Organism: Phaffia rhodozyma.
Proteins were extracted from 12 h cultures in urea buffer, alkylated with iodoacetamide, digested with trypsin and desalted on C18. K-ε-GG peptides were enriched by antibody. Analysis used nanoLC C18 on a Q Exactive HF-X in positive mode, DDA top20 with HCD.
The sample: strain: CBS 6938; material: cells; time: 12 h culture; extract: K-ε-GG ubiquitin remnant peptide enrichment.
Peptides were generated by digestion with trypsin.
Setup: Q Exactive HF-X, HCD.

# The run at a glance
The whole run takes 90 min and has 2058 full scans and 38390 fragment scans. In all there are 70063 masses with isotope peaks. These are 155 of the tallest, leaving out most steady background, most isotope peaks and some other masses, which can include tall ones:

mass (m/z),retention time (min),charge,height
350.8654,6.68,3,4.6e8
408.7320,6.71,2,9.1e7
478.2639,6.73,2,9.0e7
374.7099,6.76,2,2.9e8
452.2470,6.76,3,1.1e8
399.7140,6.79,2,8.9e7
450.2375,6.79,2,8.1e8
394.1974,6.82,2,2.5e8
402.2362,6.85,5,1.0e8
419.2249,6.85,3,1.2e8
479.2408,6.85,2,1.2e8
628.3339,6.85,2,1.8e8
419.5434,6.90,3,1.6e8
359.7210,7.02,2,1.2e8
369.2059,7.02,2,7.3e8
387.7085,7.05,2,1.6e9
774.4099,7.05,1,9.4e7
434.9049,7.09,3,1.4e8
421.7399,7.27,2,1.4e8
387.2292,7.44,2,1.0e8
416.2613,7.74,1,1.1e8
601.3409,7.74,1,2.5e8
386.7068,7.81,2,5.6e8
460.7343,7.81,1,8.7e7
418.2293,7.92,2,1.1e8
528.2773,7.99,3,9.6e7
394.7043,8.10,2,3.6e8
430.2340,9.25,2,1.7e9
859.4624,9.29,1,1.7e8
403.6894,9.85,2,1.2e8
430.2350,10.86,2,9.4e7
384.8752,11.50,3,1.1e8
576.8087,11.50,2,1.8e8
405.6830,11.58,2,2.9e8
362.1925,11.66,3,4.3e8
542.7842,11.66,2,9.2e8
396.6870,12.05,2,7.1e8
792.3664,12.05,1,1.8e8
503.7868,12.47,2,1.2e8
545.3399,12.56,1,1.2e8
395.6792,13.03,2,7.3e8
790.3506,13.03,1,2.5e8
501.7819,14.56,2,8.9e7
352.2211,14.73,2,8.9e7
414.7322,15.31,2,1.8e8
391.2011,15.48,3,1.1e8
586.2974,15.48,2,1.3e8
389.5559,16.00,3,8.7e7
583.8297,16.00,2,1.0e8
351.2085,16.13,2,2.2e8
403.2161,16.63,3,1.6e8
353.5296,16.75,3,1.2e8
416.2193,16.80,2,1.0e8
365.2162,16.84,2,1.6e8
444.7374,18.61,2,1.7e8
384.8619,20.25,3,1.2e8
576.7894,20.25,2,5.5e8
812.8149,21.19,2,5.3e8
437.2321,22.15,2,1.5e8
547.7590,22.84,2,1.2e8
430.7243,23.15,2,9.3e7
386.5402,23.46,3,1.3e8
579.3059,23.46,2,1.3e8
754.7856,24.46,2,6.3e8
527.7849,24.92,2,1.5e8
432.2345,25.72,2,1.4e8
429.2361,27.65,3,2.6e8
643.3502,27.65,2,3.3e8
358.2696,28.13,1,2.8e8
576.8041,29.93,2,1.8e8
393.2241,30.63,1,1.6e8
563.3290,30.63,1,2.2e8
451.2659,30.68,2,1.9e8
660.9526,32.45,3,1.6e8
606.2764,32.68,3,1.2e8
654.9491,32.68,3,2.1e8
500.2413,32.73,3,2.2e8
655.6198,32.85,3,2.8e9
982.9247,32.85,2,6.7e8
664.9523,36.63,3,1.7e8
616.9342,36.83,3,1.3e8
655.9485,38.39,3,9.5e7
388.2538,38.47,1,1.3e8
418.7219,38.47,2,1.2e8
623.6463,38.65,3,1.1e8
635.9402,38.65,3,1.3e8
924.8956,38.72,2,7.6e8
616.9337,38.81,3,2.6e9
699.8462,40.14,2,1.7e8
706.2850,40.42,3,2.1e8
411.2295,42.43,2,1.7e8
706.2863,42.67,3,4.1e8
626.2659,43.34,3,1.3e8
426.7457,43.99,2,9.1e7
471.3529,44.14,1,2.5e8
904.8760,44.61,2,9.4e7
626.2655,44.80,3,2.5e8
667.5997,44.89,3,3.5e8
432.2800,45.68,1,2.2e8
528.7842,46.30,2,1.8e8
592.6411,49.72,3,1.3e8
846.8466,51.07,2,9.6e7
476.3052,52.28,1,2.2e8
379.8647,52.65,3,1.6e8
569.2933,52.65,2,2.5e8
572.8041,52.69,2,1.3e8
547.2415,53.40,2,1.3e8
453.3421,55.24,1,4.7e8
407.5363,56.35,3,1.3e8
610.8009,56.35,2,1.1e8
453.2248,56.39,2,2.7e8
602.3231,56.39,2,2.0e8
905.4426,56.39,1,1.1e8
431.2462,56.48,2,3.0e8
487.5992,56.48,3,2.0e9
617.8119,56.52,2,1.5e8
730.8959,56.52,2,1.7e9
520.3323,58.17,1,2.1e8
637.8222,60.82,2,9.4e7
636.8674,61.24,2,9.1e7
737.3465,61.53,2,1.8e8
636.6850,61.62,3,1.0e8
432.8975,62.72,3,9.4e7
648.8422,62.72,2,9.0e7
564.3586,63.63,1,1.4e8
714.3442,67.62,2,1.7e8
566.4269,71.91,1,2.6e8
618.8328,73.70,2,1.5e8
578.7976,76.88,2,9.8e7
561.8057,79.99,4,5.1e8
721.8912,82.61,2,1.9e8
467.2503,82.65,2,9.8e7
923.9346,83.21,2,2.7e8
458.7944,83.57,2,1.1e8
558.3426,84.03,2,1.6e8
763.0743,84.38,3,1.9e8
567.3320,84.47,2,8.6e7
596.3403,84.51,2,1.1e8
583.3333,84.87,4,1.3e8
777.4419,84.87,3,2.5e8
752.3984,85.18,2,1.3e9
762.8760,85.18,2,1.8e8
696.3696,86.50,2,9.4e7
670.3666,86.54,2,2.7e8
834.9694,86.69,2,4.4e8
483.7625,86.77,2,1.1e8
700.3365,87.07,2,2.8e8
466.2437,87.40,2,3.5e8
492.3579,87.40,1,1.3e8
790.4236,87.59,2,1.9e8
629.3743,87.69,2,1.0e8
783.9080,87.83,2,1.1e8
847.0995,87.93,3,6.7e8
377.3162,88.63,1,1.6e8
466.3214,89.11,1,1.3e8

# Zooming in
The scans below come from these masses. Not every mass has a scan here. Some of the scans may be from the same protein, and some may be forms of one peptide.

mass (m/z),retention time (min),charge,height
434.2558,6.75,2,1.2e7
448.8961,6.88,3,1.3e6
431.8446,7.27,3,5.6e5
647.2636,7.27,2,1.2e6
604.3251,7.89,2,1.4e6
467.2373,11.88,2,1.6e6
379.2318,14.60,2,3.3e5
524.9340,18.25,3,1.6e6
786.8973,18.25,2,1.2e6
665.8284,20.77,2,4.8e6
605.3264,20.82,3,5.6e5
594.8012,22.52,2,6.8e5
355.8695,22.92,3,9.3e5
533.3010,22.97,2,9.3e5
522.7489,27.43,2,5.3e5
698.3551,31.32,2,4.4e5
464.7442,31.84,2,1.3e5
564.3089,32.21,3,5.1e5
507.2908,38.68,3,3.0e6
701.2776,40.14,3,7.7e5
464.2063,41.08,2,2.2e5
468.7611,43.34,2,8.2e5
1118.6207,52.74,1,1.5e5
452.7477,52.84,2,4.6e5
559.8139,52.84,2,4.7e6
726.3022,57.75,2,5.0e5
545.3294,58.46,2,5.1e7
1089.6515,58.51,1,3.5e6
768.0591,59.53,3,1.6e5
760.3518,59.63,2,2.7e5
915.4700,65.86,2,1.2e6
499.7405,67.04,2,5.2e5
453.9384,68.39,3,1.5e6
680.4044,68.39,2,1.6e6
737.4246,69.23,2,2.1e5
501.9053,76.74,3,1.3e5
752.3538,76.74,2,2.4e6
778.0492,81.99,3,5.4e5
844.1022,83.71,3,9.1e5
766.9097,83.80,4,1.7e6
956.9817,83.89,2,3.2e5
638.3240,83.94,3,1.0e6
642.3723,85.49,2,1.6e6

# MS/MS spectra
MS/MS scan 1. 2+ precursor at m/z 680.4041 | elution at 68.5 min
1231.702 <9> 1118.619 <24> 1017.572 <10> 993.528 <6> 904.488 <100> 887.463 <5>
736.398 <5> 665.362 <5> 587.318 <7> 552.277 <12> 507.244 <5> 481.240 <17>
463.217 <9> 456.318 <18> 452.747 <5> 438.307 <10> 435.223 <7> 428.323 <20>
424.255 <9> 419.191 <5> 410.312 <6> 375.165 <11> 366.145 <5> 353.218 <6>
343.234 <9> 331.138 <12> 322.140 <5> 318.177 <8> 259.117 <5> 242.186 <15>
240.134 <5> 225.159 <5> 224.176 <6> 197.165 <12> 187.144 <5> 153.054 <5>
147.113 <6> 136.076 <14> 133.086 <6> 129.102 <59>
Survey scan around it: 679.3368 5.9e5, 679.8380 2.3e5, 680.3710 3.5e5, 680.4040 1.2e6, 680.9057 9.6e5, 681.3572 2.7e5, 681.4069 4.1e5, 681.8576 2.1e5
ID: KLTIPAALAYGNK - almost certain
Fragment assignments:
- y1, 147.113
- y3, 318.177
- y4, 481.240
- y5, 552.277
- y6, 665.362
- y7, 736.398
- y9, 904.488
- y9^2, 452.747
- y10, 1017.572
- y11, 1118.619
- y12, 1231.702
- b2, 242.186
- b3, 343.234
- b4, 456.318
- y1-H2O, 129.102
- y9-NH3, 887.463
- b2-H2O, 224.176
- b2-NH3, 225.159
- b4-H2O, 438.307
- a4, 428.323
- int PAA, 240.134
- int IPAA, 353.218
- int PAALA, 424.255
- int PAALAY, 587.318
- Imm-Y, 136.076

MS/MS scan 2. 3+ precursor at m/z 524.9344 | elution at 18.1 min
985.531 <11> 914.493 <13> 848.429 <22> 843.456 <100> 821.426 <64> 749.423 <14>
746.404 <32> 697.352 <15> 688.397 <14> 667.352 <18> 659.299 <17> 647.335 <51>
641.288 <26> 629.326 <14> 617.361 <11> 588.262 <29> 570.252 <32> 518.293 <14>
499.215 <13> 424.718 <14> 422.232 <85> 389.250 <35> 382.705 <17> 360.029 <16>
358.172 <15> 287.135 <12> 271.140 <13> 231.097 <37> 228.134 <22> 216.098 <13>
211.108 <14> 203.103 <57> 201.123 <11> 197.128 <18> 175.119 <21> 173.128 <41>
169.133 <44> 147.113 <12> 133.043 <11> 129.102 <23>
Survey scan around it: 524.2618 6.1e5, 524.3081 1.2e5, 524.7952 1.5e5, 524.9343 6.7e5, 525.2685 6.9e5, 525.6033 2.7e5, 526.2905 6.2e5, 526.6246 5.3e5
ID: TESGAAAAAPVEEK(+114.04)K - almost certain
Fragment assignments:
- y1, 147.113
- y2, 389.250
- y3, 518.293
- y4, 647.335
- y5, 746.404
- y6, 843.456
- y6^2, 422.232
- y7, 914.493
- y8, 985.531
- b2, 231.097
- b7, 588.262
- b8, 659.299
- y1-H2O, 129.102
- y4-H2O, 629.326
- b6-H2O, 499.215
- b7-H2O, 570.252
- b8-H2O, 641.288
- a2, 203.103
- int PV-CO, 169.133
- int PV, 197.128
- int SGA, 216.098
- int GAAA, 271.140
- int SGAA, 287.135
- int PVEEK(+114.04), 697.352

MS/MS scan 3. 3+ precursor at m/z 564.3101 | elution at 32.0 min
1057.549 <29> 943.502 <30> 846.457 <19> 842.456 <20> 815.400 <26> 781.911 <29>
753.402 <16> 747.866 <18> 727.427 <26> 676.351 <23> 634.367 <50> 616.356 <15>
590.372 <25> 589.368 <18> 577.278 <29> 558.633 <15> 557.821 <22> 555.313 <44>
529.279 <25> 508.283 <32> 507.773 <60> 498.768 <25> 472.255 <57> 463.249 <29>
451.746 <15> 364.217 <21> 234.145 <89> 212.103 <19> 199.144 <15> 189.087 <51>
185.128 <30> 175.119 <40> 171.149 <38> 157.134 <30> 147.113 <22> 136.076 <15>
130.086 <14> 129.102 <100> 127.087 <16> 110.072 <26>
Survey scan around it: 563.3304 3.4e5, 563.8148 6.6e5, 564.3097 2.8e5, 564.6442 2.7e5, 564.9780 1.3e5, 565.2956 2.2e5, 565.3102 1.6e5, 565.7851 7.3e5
ID: KGPITHPNGLVVEDSK - almost certain
Fragment assignments:
- y1, 147.113
- y2, 234.145
- y5, 577.278
- y6, 676.351
- y8, 846.457
- y10, 1057.549
- y10^2, 529.279
- y14^2, 753.402
- y15^2, 781.911
- b6, 634.367
- b9^2, 451.746
- b10^2, 508.283
- b11^2, 557.821
- y1-H2O, 129.102
- y1-NH3, 130.086
- b6-H2O, 616.356
- precursor-NH3^3, 558.633
- Imm-H, 110.072

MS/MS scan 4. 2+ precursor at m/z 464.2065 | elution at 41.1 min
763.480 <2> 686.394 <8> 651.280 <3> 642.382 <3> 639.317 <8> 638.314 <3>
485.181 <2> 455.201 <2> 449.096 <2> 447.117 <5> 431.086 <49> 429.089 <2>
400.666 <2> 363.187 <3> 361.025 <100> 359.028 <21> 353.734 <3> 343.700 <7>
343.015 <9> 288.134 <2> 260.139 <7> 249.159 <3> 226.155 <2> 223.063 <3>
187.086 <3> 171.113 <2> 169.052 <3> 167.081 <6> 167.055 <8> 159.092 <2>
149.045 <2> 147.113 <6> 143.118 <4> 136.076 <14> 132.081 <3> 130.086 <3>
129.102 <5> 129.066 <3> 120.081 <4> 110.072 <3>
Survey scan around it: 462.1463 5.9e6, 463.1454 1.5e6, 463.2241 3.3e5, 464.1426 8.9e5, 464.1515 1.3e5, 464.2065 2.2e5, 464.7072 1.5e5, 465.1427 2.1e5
ID: QMQDFMK - about even
Fragment assignments:
- y1, 147.113
- y1-H2O, 129.102
- y1-NH3, 130.086
- y5-NH3, 651.280
- b4-H2O, 485.181
- precursor-H2O^2, 455.201
- Imm-F, 120.081

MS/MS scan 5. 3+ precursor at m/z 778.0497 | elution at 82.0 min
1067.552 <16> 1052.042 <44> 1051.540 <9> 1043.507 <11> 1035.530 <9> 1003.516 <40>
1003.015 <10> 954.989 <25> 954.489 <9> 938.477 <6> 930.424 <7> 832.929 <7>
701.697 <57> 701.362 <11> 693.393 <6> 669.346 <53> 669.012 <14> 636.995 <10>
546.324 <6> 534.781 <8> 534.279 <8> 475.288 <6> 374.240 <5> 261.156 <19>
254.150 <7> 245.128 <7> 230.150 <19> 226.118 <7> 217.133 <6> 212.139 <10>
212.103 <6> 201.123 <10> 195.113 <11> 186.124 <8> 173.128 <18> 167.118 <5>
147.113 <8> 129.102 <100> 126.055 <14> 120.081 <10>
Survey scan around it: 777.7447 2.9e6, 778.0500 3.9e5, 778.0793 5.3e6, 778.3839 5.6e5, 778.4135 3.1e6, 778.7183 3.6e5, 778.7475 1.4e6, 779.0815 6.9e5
ID: TVFTSHNQQFVIDSSYTMVK - about even; alternatively NQSEHSKTLMTKEMDPTLNK - less likely
More than one peptide fits the precursor and some of the fragments.
Fragment assignments (best match):
- y1, 147.113
- y8, 930.424
- b2, 201.123
- b9, 1043.507
- y1-H2O, 129.102
- a2, 173.128
- Imm-F, 120.081

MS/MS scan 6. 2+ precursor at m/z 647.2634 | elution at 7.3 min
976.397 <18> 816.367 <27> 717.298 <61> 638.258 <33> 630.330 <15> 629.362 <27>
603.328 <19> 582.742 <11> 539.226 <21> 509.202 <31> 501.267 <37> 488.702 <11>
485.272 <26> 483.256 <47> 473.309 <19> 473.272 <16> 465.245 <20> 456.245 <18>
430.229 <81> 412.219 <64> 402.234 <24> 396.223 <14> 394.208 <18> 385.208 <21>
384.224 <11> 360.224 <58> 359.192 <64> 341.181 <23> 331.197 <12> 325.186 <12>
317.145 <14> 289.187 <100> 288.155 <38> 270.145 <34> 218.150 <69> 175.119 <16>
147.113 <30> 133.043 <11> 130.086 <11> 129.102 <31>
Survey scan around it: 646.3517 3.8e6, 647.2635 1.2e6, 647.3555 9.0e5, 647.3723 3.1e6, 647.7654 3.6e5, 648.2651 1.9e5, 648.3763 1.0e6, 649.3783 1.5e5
ID: ESTC(+57.02)VAHC(+57.02)SDK - almost certain
Fragment assignments:
- y1, 147.113
- y4, 509.202
- y6, 717.298
- y7, 816.367
- y8, 976.397
- y8^2, 488.702
- y9^2, 539.226
- y10^2, 582.742
- y1-H2O, 129.102
- y1-NH3, 130.086
- precursor-H2O^2, 638.258
- Imm-C(cam), 133.043

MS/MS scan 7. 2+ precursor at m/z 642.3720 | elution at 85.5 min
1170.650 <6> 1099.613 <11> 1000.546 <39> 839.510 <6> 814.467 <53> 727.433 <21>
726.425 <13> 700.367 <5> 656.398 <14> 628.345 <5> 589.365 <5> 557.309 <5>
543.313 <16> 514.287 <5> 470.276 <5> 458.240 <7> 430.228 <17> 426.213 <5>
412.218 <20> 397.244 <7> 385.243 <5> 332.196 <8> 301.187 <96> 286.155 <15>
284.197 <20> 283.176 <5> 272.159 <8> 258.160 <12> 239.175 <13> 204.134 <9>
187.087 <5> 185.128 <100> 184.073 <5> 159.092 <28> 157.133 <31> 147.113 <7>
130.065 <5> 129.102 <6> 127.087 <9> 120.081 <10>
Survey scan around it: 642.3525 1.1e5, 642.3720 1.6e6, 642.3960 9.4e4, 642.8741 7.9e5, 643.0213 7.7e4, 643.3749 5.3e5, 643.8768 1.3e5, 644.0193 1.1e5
ID: IAVWSAIIEPGK - almost certain
Fragment assignments:
- y1, 147.113
- y2, 204.134
- y3, 301.187
- y4, 430.228
- y5, 543.313
- y6, 656.398
- y7, 727.433
- y8, 814.467
- y9, 1000.546
- y10, 1099.613
- y11, 1170.650
- b2, 185.128
- b3, 284.197
- b4, 470.276
- b5, 557.309
- b6, 628.345
- y1-H2O, 129.102
- y3-H2O, 283.176
- y4-H2O, 412.218
- a2, 157.133
- int VW-CO, 258.160
- int SAI, 272.159
- int VW, 286.155
- int SAII, 385.243
- int WSAI, 458.240
- Imm-W, 159.092
Probably mixed in: ALFLLHTISLR, 2+, precursor 642.40. Ions: b3 332.196, y5 589.365, y6 726.425, y7 839.510

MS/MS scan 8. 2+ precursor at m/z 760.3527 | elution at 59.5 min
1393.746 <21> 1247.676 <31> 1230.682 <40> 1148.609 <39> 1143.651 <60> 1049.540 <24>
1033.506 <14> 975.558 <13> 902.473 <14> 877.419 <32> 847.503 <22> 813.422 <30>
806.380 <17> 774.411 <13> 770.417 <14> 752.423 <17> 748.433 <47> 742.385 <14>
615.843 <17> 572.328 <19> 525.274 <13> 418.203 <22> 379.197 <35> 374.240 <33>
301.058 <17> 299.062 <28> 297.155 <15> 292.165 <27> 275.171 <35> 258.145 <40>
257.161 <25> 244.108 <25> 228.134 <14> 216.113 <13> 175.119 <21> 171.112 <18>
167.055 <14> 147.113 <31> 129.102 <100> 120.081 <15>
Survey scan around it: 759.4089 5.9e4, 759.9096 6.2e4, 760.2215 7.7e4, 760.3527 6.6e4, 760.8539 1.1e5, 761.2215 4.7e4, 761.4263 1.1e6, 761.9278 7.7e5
ID: GWDQGVAGM(+15.99)AIGGER - highly likely
Fragment assignments:
- y1, 175.119
- y4, 418.203
- y8, 806.380
- y9, 877.419
- y11, 1033.506
- b2, 244.108
- y8-CH4SO, 742.385
- y9-CH4SO, 813.422
- a2, 216.113

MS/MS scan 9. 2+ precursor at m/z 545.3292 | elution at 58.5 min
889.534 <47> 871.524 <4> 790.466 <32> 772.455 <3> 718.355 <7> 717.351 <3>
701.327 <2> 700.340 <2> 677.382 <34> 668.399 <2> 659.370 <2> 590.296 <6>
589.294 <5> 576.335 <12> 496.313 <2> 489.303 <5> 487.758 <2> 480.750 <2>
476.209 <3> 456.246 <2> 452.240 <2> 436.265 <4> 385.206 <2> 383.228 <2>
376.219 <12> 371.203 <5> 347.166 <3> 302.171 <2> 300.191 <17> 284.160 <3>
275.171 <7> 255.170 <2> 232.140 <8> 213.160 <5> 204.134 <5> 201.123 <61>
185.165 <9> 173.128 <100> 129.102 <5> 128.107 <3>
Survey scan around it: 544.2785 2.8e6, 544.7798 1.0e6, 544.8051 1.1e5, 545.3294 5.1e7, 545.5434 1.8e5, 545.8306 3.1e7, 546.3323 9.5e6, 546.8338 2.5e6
ID: TVVLTSLTAGK - almost certain
Fragment assignments:
- y2, 204.134
- y3, 275.171
- y4, 376.219
- y5, 489.303
- y6, 576.335
- y7, 677.382
- y8, 790.466
- y9, 889.534
- b2, 201.123
- b3, 300.191
- y1-H2O, 129.102
- y7-H2O, 659.370
- y8-H2O, 772.455
- y9-H2O, 871.524
- y9-H2O^2, 436.265
- b5-H2O, 496.313
- a2, 173.128
- int VL-CO, 185.165
- int VL, 213.160
- int LTS-H2O, 284.160
- int LTS, 302.171

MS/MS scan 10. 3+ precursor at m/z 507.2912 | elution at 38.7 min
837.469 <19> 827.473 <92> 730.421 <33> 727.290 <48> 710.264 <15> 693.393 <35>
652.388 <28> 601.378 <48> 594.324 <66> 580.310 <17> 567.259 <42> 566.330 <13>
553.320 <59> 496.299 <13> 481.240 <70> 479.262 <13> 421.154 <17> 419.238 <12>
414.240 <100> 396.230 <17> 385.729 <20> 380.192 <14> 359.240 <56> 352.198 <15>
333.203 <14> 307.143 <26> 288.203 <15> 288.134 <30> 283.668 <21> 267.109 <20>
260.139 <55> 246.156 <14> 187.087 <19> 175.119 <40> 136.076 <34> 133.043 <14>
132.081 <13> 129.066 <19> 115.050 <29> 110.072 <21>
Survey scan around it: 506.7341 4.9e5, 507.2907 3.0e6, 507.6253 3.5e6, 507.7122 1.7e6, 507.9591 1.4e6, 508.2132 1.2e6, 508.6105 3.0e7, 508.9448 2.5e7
ID: LTHEIVPEK(+114.04)ALR - almost certain
Fragment assignments:
- y1, 175.119
- y2, 288.203
- y3, 359.240
- y4, 601.378
- y5, 730.421
- y6, 827.473
- y6^2, 414.240
- b3, 352.198
- b4, 481.240
- b5, 594.324
- b6, 693.393
- a5, 566.330
- int HE, 267.109
- int HEI, 380.192
- int HEIV, 479.262
- Imm-H, 110.072

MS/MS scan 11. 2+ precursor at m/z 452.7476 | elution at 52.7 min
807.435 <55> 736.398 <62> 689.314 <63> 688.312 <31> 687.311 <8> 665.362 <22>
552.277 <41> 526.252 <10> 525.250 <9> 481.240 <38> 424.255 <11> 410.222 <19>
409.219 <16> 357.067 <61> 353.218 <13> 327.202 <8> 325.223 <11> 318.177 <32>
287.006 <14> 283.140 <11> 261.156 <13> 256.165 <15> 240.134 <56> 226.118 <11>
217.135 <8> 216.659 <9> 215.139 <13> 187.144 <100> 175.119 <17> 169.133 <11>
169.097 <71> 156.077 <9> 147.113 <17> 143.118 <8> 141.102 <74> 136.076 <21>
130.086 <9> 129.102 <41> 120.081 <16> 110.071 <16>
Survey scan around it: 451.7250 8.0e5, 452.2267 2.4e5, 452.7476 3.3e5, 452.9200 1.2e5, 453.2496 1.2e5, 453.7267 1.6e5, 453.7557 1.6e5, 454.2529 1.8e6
Relative to scan 1, this peptide measures about 455.31 Da lighter. Recurring here: that scan's y1, y3, y4, y5, y6 and y7.
ID: PAALAYGNK - almost certain
Fragment assignments:
- y1, 147.113
- y2, 261.156
- y3, 318.177
- y4, 481.240
- y5, 552.277
- y6, 665.362
- y7, 736.398
- y8, 807.435
- b2, 169.097
- b3, 240.134
- b4, 353.218
- b5, 424.255
- y1-H2O, 129.102
- y1-NH3, 130.086
- a2, 141.102
- a4, 325.223
- int AAL, 256.165
- int AALA, 327.202
- Imm-Y, 136.076

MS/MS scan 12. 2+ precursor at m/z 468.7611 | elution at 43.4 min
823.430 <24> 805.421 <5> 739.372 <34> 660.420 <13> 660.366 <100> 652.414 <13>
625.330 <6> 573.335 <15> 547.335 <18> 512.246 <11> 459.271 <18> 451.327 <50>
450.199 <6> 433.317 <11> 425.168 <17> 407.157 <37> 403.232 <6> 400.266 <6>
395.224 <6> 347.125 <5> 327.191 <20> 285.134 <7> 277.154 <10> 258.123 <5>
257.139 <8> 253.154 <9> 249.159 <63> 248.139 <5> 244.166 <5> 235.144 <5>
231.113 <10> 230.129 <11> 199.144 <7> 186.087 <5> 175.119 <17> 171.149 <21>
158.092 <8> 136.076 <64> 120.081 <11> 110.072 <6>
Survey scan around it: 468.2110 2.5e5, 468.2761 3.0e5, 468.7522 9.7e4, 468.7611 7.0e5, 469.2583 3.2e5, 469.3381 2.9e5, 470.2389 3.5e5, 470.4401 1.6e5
ID: LYSGLVER - almost certain
Fragment assignments:
- y1, 175.119
- y3, 403.232
- y5, 573.335
- y6, 660.366
- y7, 823.430
- b2, 277.154
- y1-NH3, 158.092
- y7-H2O, 805.421
- a2, 249.159
- Imm-Y, 136.076

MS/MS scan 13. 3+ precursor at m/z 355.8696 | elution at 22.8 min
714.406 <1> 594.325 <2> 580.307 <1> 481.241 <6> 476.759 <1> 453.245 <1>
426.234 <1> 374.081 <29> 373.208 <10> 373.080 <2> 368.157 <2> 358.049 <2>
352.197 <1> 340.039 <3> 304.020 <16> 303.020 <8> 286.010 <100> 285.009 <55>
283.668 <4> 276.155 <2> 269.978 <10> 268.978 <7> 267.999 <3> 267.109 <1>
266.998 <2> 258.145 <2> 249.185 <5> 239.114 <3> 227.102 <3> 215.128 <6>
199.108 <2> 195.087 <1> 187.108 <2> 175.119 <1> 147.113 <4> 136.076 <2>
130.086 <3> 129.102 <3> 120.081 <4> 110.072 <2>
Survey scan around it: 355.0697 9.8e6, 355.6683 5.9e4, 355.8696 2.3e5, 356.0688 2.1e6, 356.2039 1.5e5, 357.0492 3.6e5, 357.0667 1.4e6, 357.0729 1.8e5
Relative to scan 10, the neutral mass is about 454.26 Da lighter. Recurring here: that scan's b3, b4 and b5. Shifted by that mass, divided by the ion's charge: that scan's y4 to 147.113 (y1 here), y5 to 276.155 (y2 here), y6 to 373.208 (y3 here), y6^2 to 187.108 (y3^2 here).
ID: LTHEIVPEK - highly likely
Fragment assignments:
- y1, 147.113
- y2, 276.155
- y3, 373.208
- y3^2, 187.108
- y6, 714.406
- y7^2, 426.234
- y8^2, 476.759
- b3, 352.197
- b4, 481.241
- b5, 594.325
- y1-H2O, 129.102
- y1-NH3, 130.086
- y2-H2O, 258.145
- a4, 453.245
- Imm-H, 110.072

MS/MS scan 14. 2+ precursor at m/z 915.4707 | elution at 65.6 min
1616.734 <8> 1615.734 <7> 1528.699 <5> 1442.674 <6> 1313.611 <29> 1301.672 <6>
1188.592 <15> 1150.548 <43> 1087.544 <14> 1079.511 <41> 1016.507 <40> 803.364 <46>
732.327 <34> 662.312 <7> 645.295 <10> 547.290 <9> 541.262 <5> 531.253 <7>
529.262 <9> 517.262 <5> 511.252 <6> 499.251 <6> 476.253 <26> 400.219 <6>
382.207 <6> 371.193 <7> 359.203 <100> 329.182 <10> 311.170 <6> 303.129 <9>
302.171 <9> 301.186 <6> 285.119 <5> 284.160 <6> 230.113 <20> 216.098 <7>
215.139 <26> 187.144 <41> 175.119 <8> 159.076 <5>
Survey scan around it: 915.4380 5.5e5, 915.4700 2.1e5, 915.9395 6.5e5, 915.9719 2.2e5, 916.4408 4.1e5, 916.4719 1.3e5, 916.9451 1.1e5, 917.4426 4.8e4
ID: SAAVAELTAPAATEAPMTK - almost certain
Fragment assignments:
- y4, 476.253
- y5, 547.290
- y10, 1016.507
- y11, 1087.544
- y12, 1188.592
- y13, 1301.672
- b2, 159.076
- b3, 230.113
- b4, 329.182
- b5, 400.219
- b6, 529.262
- b4-H2O, 311.170
- b5-H2O, 382.207
- b6-H2O, 511.252
- a4, 301.186
- int AVAE, 371.193
- int PAATEA, 541.262
Probably mixed in: TLSSQYAYLASNGDPSR, 2+, precursor 915.44. Ions: y1 175.119, b2 215.139, b3 302.171, y3 359.203, b5 517.262, y5 531.253, y6 645.295, y7 732.327, y8 803.364, y10 1079.511, y11 1150.548, y12 1313.611, y14 1528.699, y15 1615.734

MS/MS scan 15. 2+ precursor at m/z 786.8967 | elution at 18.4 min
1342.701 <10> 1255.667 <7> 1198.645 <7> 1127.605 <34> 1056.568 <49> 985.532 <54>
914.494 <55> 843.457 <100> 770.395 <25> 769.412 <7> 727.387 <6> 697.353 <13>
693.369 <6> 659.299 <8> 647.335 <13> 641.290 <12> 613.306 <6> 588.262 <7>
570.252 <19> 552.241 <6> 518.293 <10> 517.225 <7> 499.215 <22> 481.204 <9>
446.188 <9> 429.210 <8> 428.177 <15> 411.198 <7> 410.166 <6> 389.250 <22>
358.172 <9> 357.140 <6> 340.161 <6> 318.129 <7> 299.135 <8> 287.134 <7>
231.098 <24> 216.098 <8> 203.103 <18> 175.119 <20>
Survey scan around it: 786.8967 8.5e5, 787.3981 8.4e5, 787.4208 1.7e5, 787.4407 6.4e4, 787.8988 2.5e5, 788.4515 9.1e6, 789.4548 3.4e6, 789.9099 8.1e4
Same neutral mass as scan 2, in a different charge state and at about the same time. The peaks in common include scan 2's b7, b8, y2, y3, y4, y6, y7 and y8.
ID: TESGAAAAAPVEEK(+114.04)K - almost certain
Fragment assignments:
- y2, 389.250
- y3, 518.293
- y4, 647.335
- y6, 843.457
- y7, 914.494
- y8, 985.532
- y9, 1056.568
- y10, 1127.605
- y11, 1198.645
- y12, 1255.667
- y13, 1342.701
- b2, 231.098
- b3, 318.129
- b5, 446.188
- b6, 517.225
- b7, 588.262
- b8, 659.299
- b4-H2O, 357.140
- b5-H2O, 428.177
- b6-H2O, 499.215
- b7-H2O, 570.252
- b8-H2O, 641.290
- a2, 203.103
- int SGA, 216.098
- int SGAA, 287.134
- int PVEEK(+114.04), 697.353

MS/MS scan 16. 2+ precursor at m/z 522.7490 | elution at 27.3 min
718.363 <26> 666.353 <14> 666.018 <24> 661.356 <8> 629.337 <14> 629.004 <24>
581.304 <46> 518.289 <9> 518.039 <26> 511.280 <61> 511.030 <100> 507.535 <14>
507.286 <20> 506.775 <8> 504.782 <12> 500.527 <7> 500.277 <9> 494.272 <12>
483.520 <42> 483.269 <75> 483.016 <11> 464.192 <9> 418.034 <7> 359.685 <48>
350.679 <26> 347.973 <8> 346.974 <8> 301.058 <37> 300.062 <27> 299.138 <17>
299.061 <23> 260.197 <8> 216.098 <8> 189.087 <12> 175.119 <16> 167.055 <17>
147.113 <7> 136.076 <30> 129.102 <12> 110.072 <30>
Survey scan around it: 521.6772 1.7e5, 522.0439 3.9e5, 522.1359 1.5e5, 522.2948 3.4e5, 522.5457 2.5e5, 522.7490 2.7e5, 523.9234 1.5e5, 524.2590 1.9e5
ID: YYHSAFTR - almost certain
Fragment assignments:
- y1, 175.119
- y4, 494.272
- y5, 581.304
- y6, 718.363
- y6^2, 359.685
- b3, 464.192
- y6-H2O^2, 350.679
- a2, 299.138
- Imm-H, 110.072
- Imm-Y, 136.076

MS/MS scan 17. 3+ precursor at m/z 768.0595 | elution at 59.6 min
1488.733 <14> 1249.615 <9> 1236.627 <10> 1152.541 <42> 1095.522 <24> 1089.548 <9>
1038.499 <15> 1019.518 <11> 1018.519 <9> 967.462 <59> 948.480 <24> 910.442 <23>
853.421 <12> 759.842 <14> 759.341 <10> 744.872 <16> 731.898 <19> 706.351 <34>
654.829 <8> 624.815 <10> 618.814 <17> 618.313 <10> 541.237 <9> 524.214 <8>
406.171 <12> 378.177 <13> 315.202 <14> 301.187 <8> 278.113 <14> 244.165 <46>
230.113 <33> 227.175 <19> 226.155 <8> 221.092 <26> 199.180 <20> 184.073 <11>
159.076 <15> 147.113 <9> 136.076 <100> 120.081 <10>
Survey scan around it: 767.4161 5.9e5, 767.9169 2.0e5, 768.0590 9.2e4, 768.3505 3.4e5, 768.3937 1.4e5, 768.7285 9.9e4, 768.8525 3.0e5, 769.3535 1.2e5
Relative to scan 14, the neutral mass is about 472.23 Da heavier. Shared peaks include scan 14's b2 and b3. Moved by the same mass: scan 14's y4 to 948.480 (y7 here), y5 to 1019.518 (y8 here), y10 to 1488.733 (y13 here).
ID: SAAVAELTAPAATEAPMTK(+114.04)TEK - more likely than not; alternatively SAAVAELTAPAATEAPMTKTEK(+114.04) - less likely
Positional isomers that this scan does not fully resolve.
Fragment assignments (best match):
- y1, 147.113
- y7, 948.480
- y8, 1019.518
- y10, 1249.615
- y13, 1488.733
- y13^2, 744.872
- b2, 159.076
- b3, 230.113

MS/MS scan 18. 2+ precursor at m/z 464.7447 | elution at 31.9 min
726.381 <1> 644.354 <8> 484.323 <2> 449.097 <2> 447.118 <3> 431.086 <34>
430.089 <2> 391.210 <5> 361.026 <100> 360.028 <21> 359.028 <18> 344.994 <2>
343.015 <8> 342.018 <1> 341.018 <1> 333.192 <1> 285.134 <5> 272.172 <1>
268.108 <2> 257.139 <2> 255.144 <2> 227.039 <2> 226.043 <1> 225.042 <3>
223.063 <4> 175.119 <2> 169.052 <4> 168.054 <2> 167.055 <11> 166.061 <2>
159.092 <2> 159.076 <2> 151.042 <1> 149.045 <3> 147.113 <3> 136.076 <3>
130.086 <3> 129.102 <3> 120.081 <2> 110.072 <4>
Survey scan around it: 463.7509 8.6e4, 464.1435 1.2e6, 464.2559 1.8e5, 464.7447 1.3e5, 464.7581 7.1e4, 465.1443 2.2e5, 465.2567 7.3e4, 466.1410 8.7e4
ID: FHC(+57.02)IVPR - highly likely
Fragment assignments:
- y1, 175.119
- y2, 272.172
- y4, 484.323
- y5, 644.354
- y6^2, 391.210
- b2, 285.134
- y2-NH3, 255.144
- a2, 257.139
- Imm-H, 110.072
- Imm-F, 120.081

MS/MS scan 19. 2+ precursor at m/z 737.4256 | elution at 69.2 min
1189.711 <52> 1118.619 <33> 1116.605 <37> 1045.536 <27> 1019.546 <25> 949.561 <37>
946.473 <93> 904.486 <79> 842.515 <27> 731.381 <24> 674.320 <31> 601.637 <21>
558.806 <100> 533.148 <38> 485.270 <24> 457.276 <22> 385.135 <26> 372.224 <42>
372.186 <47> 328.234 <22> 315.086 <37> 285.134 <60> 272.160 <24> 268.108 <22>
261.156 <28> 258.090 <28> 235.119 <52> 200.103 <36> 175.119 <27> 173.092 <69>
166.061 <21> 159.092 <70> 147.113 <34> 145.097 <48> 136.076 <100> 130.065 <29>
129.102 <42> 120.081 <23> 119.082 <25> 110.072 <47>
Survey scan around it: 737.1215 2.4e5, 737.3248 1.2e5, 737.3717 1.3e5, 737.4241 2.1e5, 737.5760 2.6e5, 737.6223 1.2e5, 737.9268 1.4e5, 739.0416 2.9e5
Compared with scan 1, this peptide measures about 114.04 Da heavier. The peaks in common include scan 1's y1, y9 and y11. Shifted by that mass: that scan's b3 to 457.276.
ID: K(+114.04)LTIPAALAYGNK - highly likely
Fragment assignments:
- y1, 147.113
- y2, 261.156
- y9, 904.486
- y11, 1118.619
- b3, 457.276
- y1-H2O, 129.102
- a2, 328.234
- Imm-Y, 136.076

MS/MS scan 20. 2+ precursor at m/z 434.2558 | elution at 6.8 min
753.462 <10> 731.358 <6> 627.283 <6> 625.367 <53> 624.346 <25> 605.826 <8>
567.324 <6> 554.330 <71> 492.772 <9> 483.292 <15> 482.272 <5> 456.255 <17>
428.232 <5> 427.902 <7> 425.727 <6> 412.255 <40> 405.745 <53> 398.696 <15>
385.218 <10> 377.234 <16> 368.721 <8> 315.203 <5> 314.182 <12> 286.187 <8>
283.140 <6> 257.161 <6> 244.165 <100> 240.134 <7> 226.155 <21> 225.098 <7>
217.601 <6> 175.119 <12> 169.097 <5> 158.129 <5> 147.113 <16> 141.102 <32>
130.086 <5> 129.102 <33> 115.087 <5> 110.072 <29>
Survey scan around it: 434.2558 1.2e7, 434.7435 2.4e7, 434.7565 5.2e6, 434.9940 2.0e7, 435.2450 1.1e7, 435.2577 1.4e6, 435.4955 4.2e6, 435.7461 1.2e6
ID: K(+114.04)AAAPAPK - almost certain
Fragment assignments:
- y1, 147.113
- y2, 244.165
- y3, 315.203
- y4, 412.255
- y5, 483.292
- y6, 554.330
- y7, 625.367
- b2, 314.182
- b3, 385.218
- b4, 456.255
- b6, 624.346
- y1-H2O, 129.102
- y1-NH3, 130.086
- y2-H2O, 226.155
- a2, 286.187
- int AP-CO, 141.102
- int AP, 169.097
- int AAP, 240.134

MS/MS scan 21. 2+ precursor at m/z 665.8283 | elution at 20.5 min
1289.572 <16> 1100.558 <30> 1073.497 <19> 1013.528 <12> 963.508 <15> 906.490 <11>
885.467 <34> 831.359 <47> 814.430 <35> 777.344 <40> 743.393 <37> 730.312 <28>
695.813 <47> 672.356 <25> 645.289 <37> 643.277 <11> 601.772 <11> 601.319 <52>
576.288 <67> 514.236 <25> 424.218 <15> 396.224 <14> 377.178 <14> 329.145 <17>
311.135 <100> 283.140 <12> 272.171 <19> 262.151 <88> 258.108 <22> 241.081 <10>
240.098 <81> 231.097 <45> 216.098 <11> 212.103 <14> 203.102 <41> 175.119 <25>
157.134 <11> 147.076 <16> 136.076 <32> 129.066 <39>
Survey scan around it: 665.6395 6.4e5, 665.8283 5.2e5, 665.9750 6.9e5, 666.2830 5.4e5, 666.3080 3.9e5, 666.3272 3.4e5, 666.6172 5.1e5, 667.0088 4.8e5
Against scan 15, the neutral mass is about 242.14 Da lighter. The peaks in common include scan 15's b2. Moved by the same mass: scan 15's y6 to 601.319 (y5 here), y7 to 672.356 (y6 here), y8 to 743.393 (y7 here), y9 to 814.430 (y8 here), y10 to 885.467 (y9 here).
ID: TESGAAAAAPVEEK - almost certain
Fragment assignments:
- y5, 601.319
- y6, 672.356
- y7, 743.393
- y8, 814.430
- y9, 885.467
- y11, 1013.528
- y12, 1100.558
- b2, 231.097
- a2, 203.102
- int SGA, 216.098

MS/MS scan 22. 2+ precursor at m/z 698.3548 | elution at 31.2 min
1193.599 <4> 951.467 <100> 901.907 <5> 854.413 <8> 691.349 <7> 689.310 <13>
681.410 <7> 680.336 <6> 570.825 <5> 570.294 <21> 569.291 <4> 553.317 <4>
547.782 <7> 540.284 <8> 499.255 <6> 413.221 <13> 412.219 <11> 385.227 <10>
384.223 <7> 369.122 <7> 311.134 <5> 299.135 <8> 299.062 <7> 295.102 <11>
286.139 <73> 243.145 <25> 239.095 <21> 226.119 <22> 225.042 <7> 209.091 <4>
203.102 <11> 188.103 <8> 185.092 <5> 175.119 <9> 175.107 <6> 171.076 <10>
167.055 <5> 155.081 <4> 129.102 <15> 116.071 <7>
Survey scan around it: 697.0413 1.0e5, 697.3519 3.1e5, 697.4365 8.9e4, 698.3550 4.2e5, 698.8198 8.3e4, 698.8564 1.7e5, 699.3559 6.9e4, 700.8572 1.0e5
ID: TTNKPYGFSGPAR - almost certain
Fragment assignments:
- y1, 175.119
- y7, 691.349
- y8, 854.413
- y9, 951.467
- y10^2, 540.284
- y11, 1193.599
- b2, 203.102
- b2-H2O, 185.092
- b3-H2O, 299.135
- a2, 175.107
- int GPA, 226.119

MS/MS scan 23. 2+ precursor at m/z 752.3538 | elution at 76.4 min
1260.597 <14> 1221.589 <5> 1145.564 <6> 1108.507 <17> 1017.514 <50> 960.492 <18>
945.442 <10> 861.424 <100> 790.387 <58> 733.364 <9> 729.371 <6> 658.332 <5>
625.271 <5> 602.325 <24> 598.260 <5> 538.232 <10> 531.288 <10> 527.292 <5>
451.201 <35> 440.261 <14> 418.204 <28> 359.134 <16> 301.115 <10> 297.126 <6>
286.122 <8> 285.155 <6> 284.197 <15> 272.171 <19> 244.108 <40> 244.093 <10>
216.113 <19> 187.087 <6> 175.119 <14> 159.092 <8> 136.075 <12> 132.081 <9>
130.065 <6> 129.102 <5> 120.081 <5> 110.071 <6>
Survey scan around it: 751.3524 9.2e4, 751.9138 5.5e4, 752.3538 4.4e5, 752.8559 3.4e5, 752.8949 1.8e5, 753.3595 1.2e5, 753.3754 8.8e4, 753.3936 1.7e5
Against scan 8, the neutral mass is about 16.00 Da lighter. Shared peaks include that scan's b2, y1 and y4. Moved by the same mass: that scan's y8 to 790.387, y9 to 861.424, y11 to 1017.514.
ID: GWDQGVAGMAIGGER - almost certain
Fragment assignments:
- y1, 175.119
- y4, 418.204
- y5, 531.288
- y6, 602.325
- y7, 733.364
- y8, 790.387
- y9, 861.424
- y10, 960.492
- y11, 1017.514
- y12, 1145.564
- y13, 1260.597
- b2, 244.108
- b3, 359.134
- b6-H2O, 625.271
- a2, 216.113
- int DQ, 244.093
- int QGV, 285.155
- int DQG, 301.115
- Imm-W, 159.092
Probably mixed in: GIIIYSEAMSPPAR, 2+, precursor 752.89. Ions: b3 284.197, y4 440.261, y5 527.292, y6 658.332, y7 729.371, y9 945.442, y10 1108.507, y11 1221.589

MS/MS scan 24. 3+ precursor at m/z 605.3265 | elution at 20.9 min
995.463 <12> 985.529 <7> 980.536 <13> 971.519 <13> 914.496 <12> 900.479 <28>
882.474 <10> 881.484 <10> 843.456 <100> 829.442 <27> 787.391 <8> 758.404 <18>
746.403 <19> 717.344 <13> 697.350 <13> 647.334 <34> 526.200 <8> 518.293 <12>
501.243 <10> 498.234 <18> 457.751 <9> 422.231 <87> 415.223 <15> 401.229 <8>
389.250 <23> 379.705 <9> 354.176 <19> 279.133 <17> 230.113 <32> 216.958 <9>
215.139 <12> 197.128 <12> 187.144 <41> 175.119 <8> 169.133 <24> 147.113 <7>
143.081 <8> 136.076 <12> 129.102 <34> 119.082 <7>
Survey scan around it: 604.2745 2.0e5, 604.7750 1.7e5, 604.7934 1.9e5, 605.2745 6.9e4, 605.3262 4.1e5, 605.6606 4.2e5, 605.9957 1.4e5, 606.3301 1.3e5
Against scan 2, the neutral mass is about 241.18 Da heavier. Recurring here: scan 2's y2, y3, y4, y5, y6, y6^2, y7 and y8. Moved by the same mass: scan 2's b7 to 829.442 (b9 here), b8 to 900.479 (b10 here).
ID: LKTESGAAAAAPVEEK(+114.04)K - almost certain
Fragment assignments:
- y1, 147.113
- y2, 389.250
- y3, 518.293
- y4, 647.334
- y5, 746.403
- y6, 843.456
- y6^2, 422.231
- y7, 914.496
- y7^2, 457.751
- y8, 985.529
- b8, 758.404
- b8^2, 379.705
- b9, 829.442
- b9^2, 415.223
- b10, 900.479
- b11, 971.519
- y1-H2O, 129.102
- b10-H2O, 882.474
- int AA, 143.081
- int PV-CO, 169.133
- int PV, 197.128
- int PVEEK(+114.04), 697.350

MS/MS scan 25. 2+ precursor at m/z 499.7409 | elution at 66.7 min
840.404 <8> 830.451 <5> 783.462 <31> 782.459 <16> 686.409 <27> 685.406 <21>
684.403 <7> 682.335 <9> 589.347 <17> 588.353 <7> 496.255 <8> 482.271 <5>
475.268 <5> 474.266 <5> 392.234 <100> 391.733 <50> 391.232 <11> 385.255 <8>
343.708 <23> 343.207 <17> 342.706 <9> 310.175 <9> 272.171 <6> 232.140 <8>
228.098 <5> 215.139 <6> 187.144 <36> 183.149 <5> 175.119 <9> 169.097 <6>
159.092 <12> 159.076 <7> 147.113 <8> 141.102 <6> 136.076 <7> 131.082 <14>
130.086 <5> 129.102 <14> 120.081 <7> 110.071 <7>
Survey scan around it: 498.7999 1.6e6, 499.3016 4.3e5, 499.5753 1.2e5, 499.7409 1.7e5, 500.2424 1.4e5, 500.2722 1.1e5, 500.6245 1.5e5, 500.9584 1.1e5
ID: GTSAWWYK - almost certain
Fragment assignments:
- y1, 147.113
- y2, 310.175
- y3, 496.255
- y4, 682.335
- y6, 840.404
- b2, 159.076
- y1-H2O, 129.102
- y1-NH3, 130.086
- b3-H2O, 228.098
- a2, 131.082
- Imm-Y, 136.076
- Imm-W, 159.092

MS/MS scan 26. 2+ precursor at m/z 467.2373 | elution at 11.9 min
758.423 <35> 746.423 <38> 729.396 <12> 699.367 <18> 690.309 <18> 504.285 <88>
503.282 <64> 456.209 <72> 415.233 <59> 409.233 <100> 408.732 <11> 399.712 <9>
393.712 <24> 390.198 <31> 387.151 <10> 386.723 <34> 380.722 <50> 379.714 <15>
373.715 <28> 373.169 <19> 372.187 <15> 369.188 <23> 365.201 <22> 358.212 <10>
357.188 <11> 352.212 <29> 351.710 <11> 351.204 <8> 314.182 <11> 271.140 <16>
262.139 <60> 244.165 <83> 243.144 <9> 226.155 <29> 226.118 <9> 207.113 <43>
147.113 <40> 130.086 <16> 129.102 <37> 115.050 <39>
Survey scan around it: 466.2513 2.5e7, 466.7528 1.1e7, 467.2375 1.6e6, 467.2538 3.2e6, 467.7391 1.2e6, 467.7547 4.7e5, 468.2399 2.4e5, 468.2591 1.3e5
ID: no confident match

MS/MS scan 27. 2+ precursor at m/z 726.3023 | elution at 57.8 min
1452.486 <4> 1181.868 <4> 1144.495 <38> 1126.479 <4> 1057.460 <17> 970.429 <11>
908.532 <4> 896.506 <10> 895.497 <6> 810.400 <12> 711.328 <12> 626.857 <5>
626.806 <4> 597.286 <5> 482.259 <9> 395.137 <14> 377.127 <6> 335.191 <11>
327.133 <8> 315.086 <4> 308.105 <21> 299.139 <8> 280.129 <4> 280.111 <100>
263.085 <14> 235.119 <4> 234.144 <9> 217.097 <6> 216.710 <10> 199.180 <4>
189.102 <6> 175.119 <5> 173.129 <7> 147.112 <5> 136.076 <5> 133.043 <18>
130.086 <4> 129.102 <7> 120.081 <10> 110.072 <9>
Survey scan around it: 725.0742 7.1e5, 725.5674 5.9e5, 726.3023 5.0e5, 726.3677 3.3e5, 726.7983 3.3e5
ID: C(+57.02)FSSC(+57.02)VNDFTSK - almost certain
Fragment assignments:
- y1, 147.112
- y2, 234.144
- y3, 335.191
- y4, 482.259
- y5, 597.286
- y6, 711.328
- y7, 810.400
- y8, 970.429
- y9, 1057.460
- y10, 1144.495
- b2, 308.105
- b3, 395.137
- y1-H2O, 129.102
- y1-NH3, 130.086
- y10-H2O, 1126.479
- b3-H2O, 377.127
- a1, 133.043
- a2, 280.111
- Imm-F, 120.081

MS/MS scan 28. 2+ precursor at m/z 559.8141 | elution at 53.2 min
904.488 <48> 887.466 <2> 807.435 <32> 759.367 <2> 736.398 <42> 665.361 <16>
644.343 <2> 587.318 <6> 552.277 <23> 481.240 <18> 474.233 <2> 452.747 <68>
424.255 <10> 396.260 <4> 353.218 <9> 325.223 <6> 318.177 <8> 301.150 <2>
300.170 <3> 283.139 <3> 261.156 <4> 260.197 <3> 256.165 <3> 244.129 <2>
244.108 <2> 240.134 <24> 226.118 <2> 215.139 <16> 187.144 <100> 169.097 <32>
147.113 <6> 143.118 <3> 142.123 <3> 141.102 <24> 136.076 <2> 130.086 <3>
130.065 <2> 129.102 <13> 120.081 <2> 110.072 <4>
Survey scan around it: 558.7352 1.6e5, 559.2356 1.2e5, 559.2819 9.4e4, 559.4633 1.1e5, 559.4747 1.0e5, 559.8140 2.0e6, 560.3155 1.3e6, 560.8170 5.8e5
Compared with scan 11, the neutral mass is about 214.13 Da heavier. The two peak together, so the shorter may have broken off the longer in the ion source. Recurring here: that scan's y1, y2, y3, y4, y5, y6, y7 and y8.
ID: TIPAALAYGNK - almost certain
Fragment assignments:
- y1, 147.113
- y2, 261.156
- y3, 318.177
- y4, 481.240
- y5, 552.277
- y6, 665.361
- y7, 736.398
- y8, 807.435
- y9, 904.488
- y9^2, 452.747
- b2, 215.139
- y1-H2O, 129.102
- y1-NH3, 130.086
- y2-NH3, 244.129
- y3-NH3, 301.150
- y9-NH3, 887.466
- a2, 187.144
- int PA-CO, 141.102
- int PA, 169.097
- int PAA, 240.134
- int AAL, 256.165
- int IPAA, 353.218
- int PAALA, 424.255
- int PAALAY, 587.318
- Imm-Y, 136.076

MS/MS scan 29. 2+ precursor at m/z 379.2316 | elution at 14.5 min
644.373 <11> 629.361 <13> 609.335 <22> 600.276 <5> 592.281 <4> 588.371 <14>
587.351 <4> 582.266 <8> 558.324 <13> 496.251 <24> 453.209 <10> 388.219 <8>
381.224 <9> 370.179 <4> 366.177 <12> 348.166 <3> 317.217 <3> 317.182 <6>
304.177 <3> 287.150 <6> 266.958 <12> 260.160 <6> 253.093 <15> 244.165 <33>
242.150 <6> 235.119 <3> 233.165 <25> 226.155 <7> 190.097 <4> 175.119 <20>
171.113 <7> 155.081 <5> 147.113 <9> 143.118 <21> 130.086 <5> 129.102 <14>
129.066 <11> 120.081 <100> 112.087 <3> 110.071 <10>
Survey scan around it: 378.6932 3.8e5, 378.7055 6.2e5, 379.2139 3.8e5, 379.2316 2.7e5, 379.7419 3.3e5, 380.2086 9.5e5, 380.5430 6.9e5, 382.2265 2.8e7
ID: LGNGVVAK - more likely than not
Fragment assignments:
- y1, 147.113
- y3, 317.217
- y6, 587.351
- y7, 644.373
- b2, 171.113
- y1-H2O, 129.102
- y1-NH3, 130.086
- a2, 143.118

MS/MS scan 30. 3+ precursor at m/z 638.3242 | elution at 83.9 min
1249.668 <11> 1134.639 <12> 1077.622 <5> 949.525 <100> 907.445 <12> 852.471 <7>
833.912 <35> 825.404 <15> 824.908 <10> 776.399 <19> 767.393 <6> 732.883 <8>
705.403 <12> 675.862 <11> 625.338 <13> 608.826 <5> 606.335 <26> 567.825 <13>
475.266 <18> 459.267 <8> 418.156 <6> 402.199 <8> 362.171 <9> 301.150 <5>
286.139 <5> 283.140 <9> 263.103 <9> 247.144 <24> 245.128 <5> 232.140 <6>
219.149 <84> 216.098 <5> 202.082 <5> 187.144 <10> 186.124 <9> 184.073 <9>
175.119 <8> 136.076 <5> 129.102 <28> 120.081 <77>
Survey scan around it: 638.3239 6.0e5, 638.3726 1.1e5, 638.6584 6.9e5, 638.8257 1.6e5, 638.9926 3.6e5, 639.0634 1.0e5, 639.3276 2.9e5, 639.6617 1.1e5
ID: VFDSNTN(+0.98)GKPFVFNLGR - almost certain
Fragment assignments:
- y1, 175.119
- y2, 232.140
- y4, 459.267
- y5, 606.335
- y6, 705.403
- y7, 852.471
- y8, 949.525
- y8^2, 475.266
- y9, 1077.622
- y10, 1134.639
- y10^2, 567.825
- y11, 1249.668
- y11^2, 625.338
- y12^2, 675.862
- y13^2, 732.883
- y14^2, 776.399
- y15^2, 833.912
- y16^2, 907.445
- b2, 247.144
- b3, 362.171
- y14-H2O^2, 767.393
- y15-H2O^2, 824.908
- y15-NH3^2, 825.404
- a2, 219.149
- int SN-H2O, 184.073
- int GK, 186.124
- int SN, 202.082
- int NT, 216.098
- int PF, 245.128
- int FD, 263.103
- int N(+0.98)GK, 301.150
- int TN(+0.98)GK, 402.199
- int DSNT, 418.156
- Imm-F, 120.081

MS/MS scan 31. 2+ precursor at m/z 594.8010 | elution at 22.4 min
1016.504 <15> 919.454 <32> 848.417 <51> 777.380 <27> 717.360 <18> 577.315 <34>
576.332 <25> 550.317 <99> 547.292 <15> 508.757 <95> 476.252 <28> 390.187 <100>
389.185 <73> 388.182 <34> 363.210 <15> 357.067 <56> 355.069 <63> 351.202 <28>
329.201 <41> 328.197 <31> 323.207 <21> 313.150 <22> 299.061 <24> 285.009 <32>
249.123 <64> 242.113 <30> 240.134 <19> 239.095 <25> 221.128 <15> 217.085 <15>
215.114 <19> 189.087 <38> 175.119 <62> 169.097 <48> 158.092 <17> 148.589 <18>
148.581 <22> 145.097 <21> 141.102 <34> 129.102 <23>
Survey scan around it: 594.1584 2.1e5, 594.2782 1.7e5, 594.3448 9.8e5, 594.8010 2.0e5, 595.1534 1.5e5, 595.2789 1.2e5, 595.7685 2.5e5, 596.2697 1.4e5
Relative to scan 14, the neutral mass is about 641.34 Da lighter. The peaks in common include that scan's y4, y5 and y10.
ID: TAPAATEAPMTK - almost certain
Fragment assignments:
- y4, 476.252
- y5, 547.292
- y7, 777.380
- y8, 848.417
- y9, 919.454
- y10, 1016.504
- y10^2, 508.757
- y1-H2O, 129.102
- a2, 145.097

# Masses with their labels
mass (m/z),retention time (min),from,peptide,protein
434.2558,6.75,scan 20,K(+114.04)AAAPAPK,FK506-binding protein (A0A0F7SIZ7)
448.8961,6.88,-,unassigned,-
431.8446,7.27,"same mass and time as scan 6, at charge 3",ESTC(+57.02)VAHC(+57.02)SDK,Mitochondrial import inner membrane translocase subunit (A0A0F7SXV2)
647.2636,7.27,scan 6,ESTC(+57.02)VAHC(+57.02)SDK,Mitochondrial import inner membrane translocase subunit (A0A0F7SXV2)
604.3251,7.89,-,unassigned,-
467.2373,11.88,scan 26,unassigned,-
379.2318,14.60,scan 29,LGNGVVAK (uncertain),"FK506-binding protein (A0A0F7SIZ7), if the peptide is right"
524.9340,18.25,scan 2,TESGAAAAAPVEEK(+114.04)K,FK506-binding protein (A0A0F7SIZ7)
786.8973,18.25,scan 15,TESGAAAAAPVEEK(+114.04)K,FK506-binding protein (A0A0F7SIZ7)
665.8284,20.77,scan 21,TESGAAAAAPVEEK,FK506-binding protein (A0A0F7SIZ7)
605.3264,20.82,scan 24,LKTESGAAAAAPVEEK(+114.04)K,FK506-binding protein (A0A0F7SIZ7)
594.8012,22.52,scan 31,TAPAATEAPMTK,FK506-binding protein (A0A0F7SIZ7)
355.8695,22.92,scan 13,LTHEIVPEK,FK506-binding protein (A0A0F7SIZ7)
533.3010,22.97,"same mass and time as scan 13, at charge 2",LTHEIVPEK,FK506-binding protein (A0A0F7SIZ7)
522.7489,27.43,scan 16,YYHSAFTR,Uncharacterized integral membrane protein (A0A0F7SY06)
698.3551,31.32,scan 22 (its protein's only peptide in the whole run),TTNKPYGFSGPAR,Ca2 /H antiporter VCX1 and related proteins (A0A0F7SFE1) (rests on one peptide)
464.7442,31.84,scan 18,FHC(+57.02)IVPR,FK506-binding protein (A0A0F7SIZ7)
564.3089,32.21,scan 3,KGPITHPNGLVVEDSK,FK506-binding protein (A0A0F7SIZ7)
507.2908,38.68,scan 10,LTHEIVPEK(+114.04)ALR,FK506-binding protein (A0A0F7SIZ7)
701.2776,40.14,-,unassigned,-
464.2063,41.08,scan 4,QMQDFMK (uncertain),"Mitochondrial import inner membrane translocase subunit (A0A0F7SXV2), if the peptide is right"
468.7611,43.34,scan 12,LYSGLVER,Mitochondrial import inner membrane translocase subunit (A0A0F7SXV2)
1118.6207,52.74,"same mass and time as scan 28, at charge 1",TIPAALAYGNK,FK506-binding protein (A0A0F7SIZ7)
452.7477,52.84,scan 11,PAALAYGNK,FK506-binding protein (A0A0F7SIZ7)
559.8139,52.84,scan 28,TIPAALAYGNK,FK506-binding protein (A0A0F7SIZ7)
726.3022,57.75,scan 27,C(+57.02)FSSC(+57.02)VNDFTSK,Mitochondrial import inner membrane translocase subunit (A0A0F7SXV2)
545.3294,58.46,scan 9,TVVLTSLTAGK,FK506-binding protein (A0A0F7SIZ7)
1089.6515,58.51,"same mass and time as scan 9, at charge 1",TVVLTSLTAGK,FK506-binding protein (A0A0F7SIZ7)
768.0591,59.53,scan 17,SAAVAELTAPAATEAPMTK(+114.04)TEK (site uncertain),FK506-binding protein (A0A0F7SIZ7)
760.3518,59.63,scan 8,GWDQGVAGM(+15.99)AIGGER,FK506-binding protein (A0A0F7SIZ7)
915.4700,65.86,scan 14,SAAVAELTAPAATEAPMTK,FK506-binding protein (A0A0F7SIZ7)
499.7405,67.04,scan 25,GTSAWWYK,Uncharacterized integral membrane protein (A0A0F7SY06)
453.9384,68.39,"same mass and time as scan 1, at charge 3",KLTIPAALAYGNK,FK506-binding protein (A0A0F7SIZ7)
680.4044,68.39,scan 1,KLTIPAALAYGNK,FK506-binding protein (A0A0F7SIZ7)
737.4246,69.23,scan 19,K(+114.04)LTIPAALAYGNK,FK506-binding protein (A0A0F7SIZ7)
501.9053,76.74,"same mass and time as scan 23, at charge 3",GWDQGVAGMAIGGER,FK506-binding protein (A0A0F7SIZ7)
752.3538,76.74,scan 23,GWDQGVAGMAIGGER,FK506-binding protein (A0A0F7SIZ7)
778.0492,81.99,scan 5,TVFTSHNQQFVIDSSYTMVK (uncertain),"Mitogen-activated protein kinase (A0A0F7SMG9), if the peptide is right"
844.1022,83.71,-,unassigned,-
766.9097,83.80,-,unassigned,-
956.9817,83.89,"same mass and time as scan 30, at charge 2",VFDSNTN(+0.98)GKPFVFNLGR,FK506-binding protein (A0A0F7SIZ7)
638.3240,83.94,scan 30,VFDSNTN(+0.98)GKPFVFNLGR,FK506-binding protein (A0A0F7SIZ7)
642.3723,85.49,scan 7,IAVWSAIIEPGK,FK506-binding protein (A0A0F7SIZ7)

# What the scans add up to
- Scans 1, 2, 3, 7, 8, 9, 10, 11, 13, 14, 15, 17, 18, 19, 20, 21, 23, 24, 28, 30 and 31: 18 peptides of FK506-binding protein (A0A0F7SIZ7, Phaffia rhodozyma). These scans cover residues 6-17, 19-25, 49-60, 87-97, 187-208, 215-238, 254-269, 295-311 and 317-344 of its 365 residues. Scan 29 may belong here too.
- Scans 6, 12 and 27: 3 peptides of Mitochondrial import inner membrane translocase subunit (A0A0F7SXV2, Phaffia rhodozyma). These scans cover residues 29-48 and 54-64 of its 87 residues. Scan 4 may belong here too.
- Scans 16 and 25: 2 peptides of Uncharacterized integral membrane protein (A0A0F7SY06, Phaffia rhodozyma). These scans cover residues 32-39 and 203-210 of its 271 residues.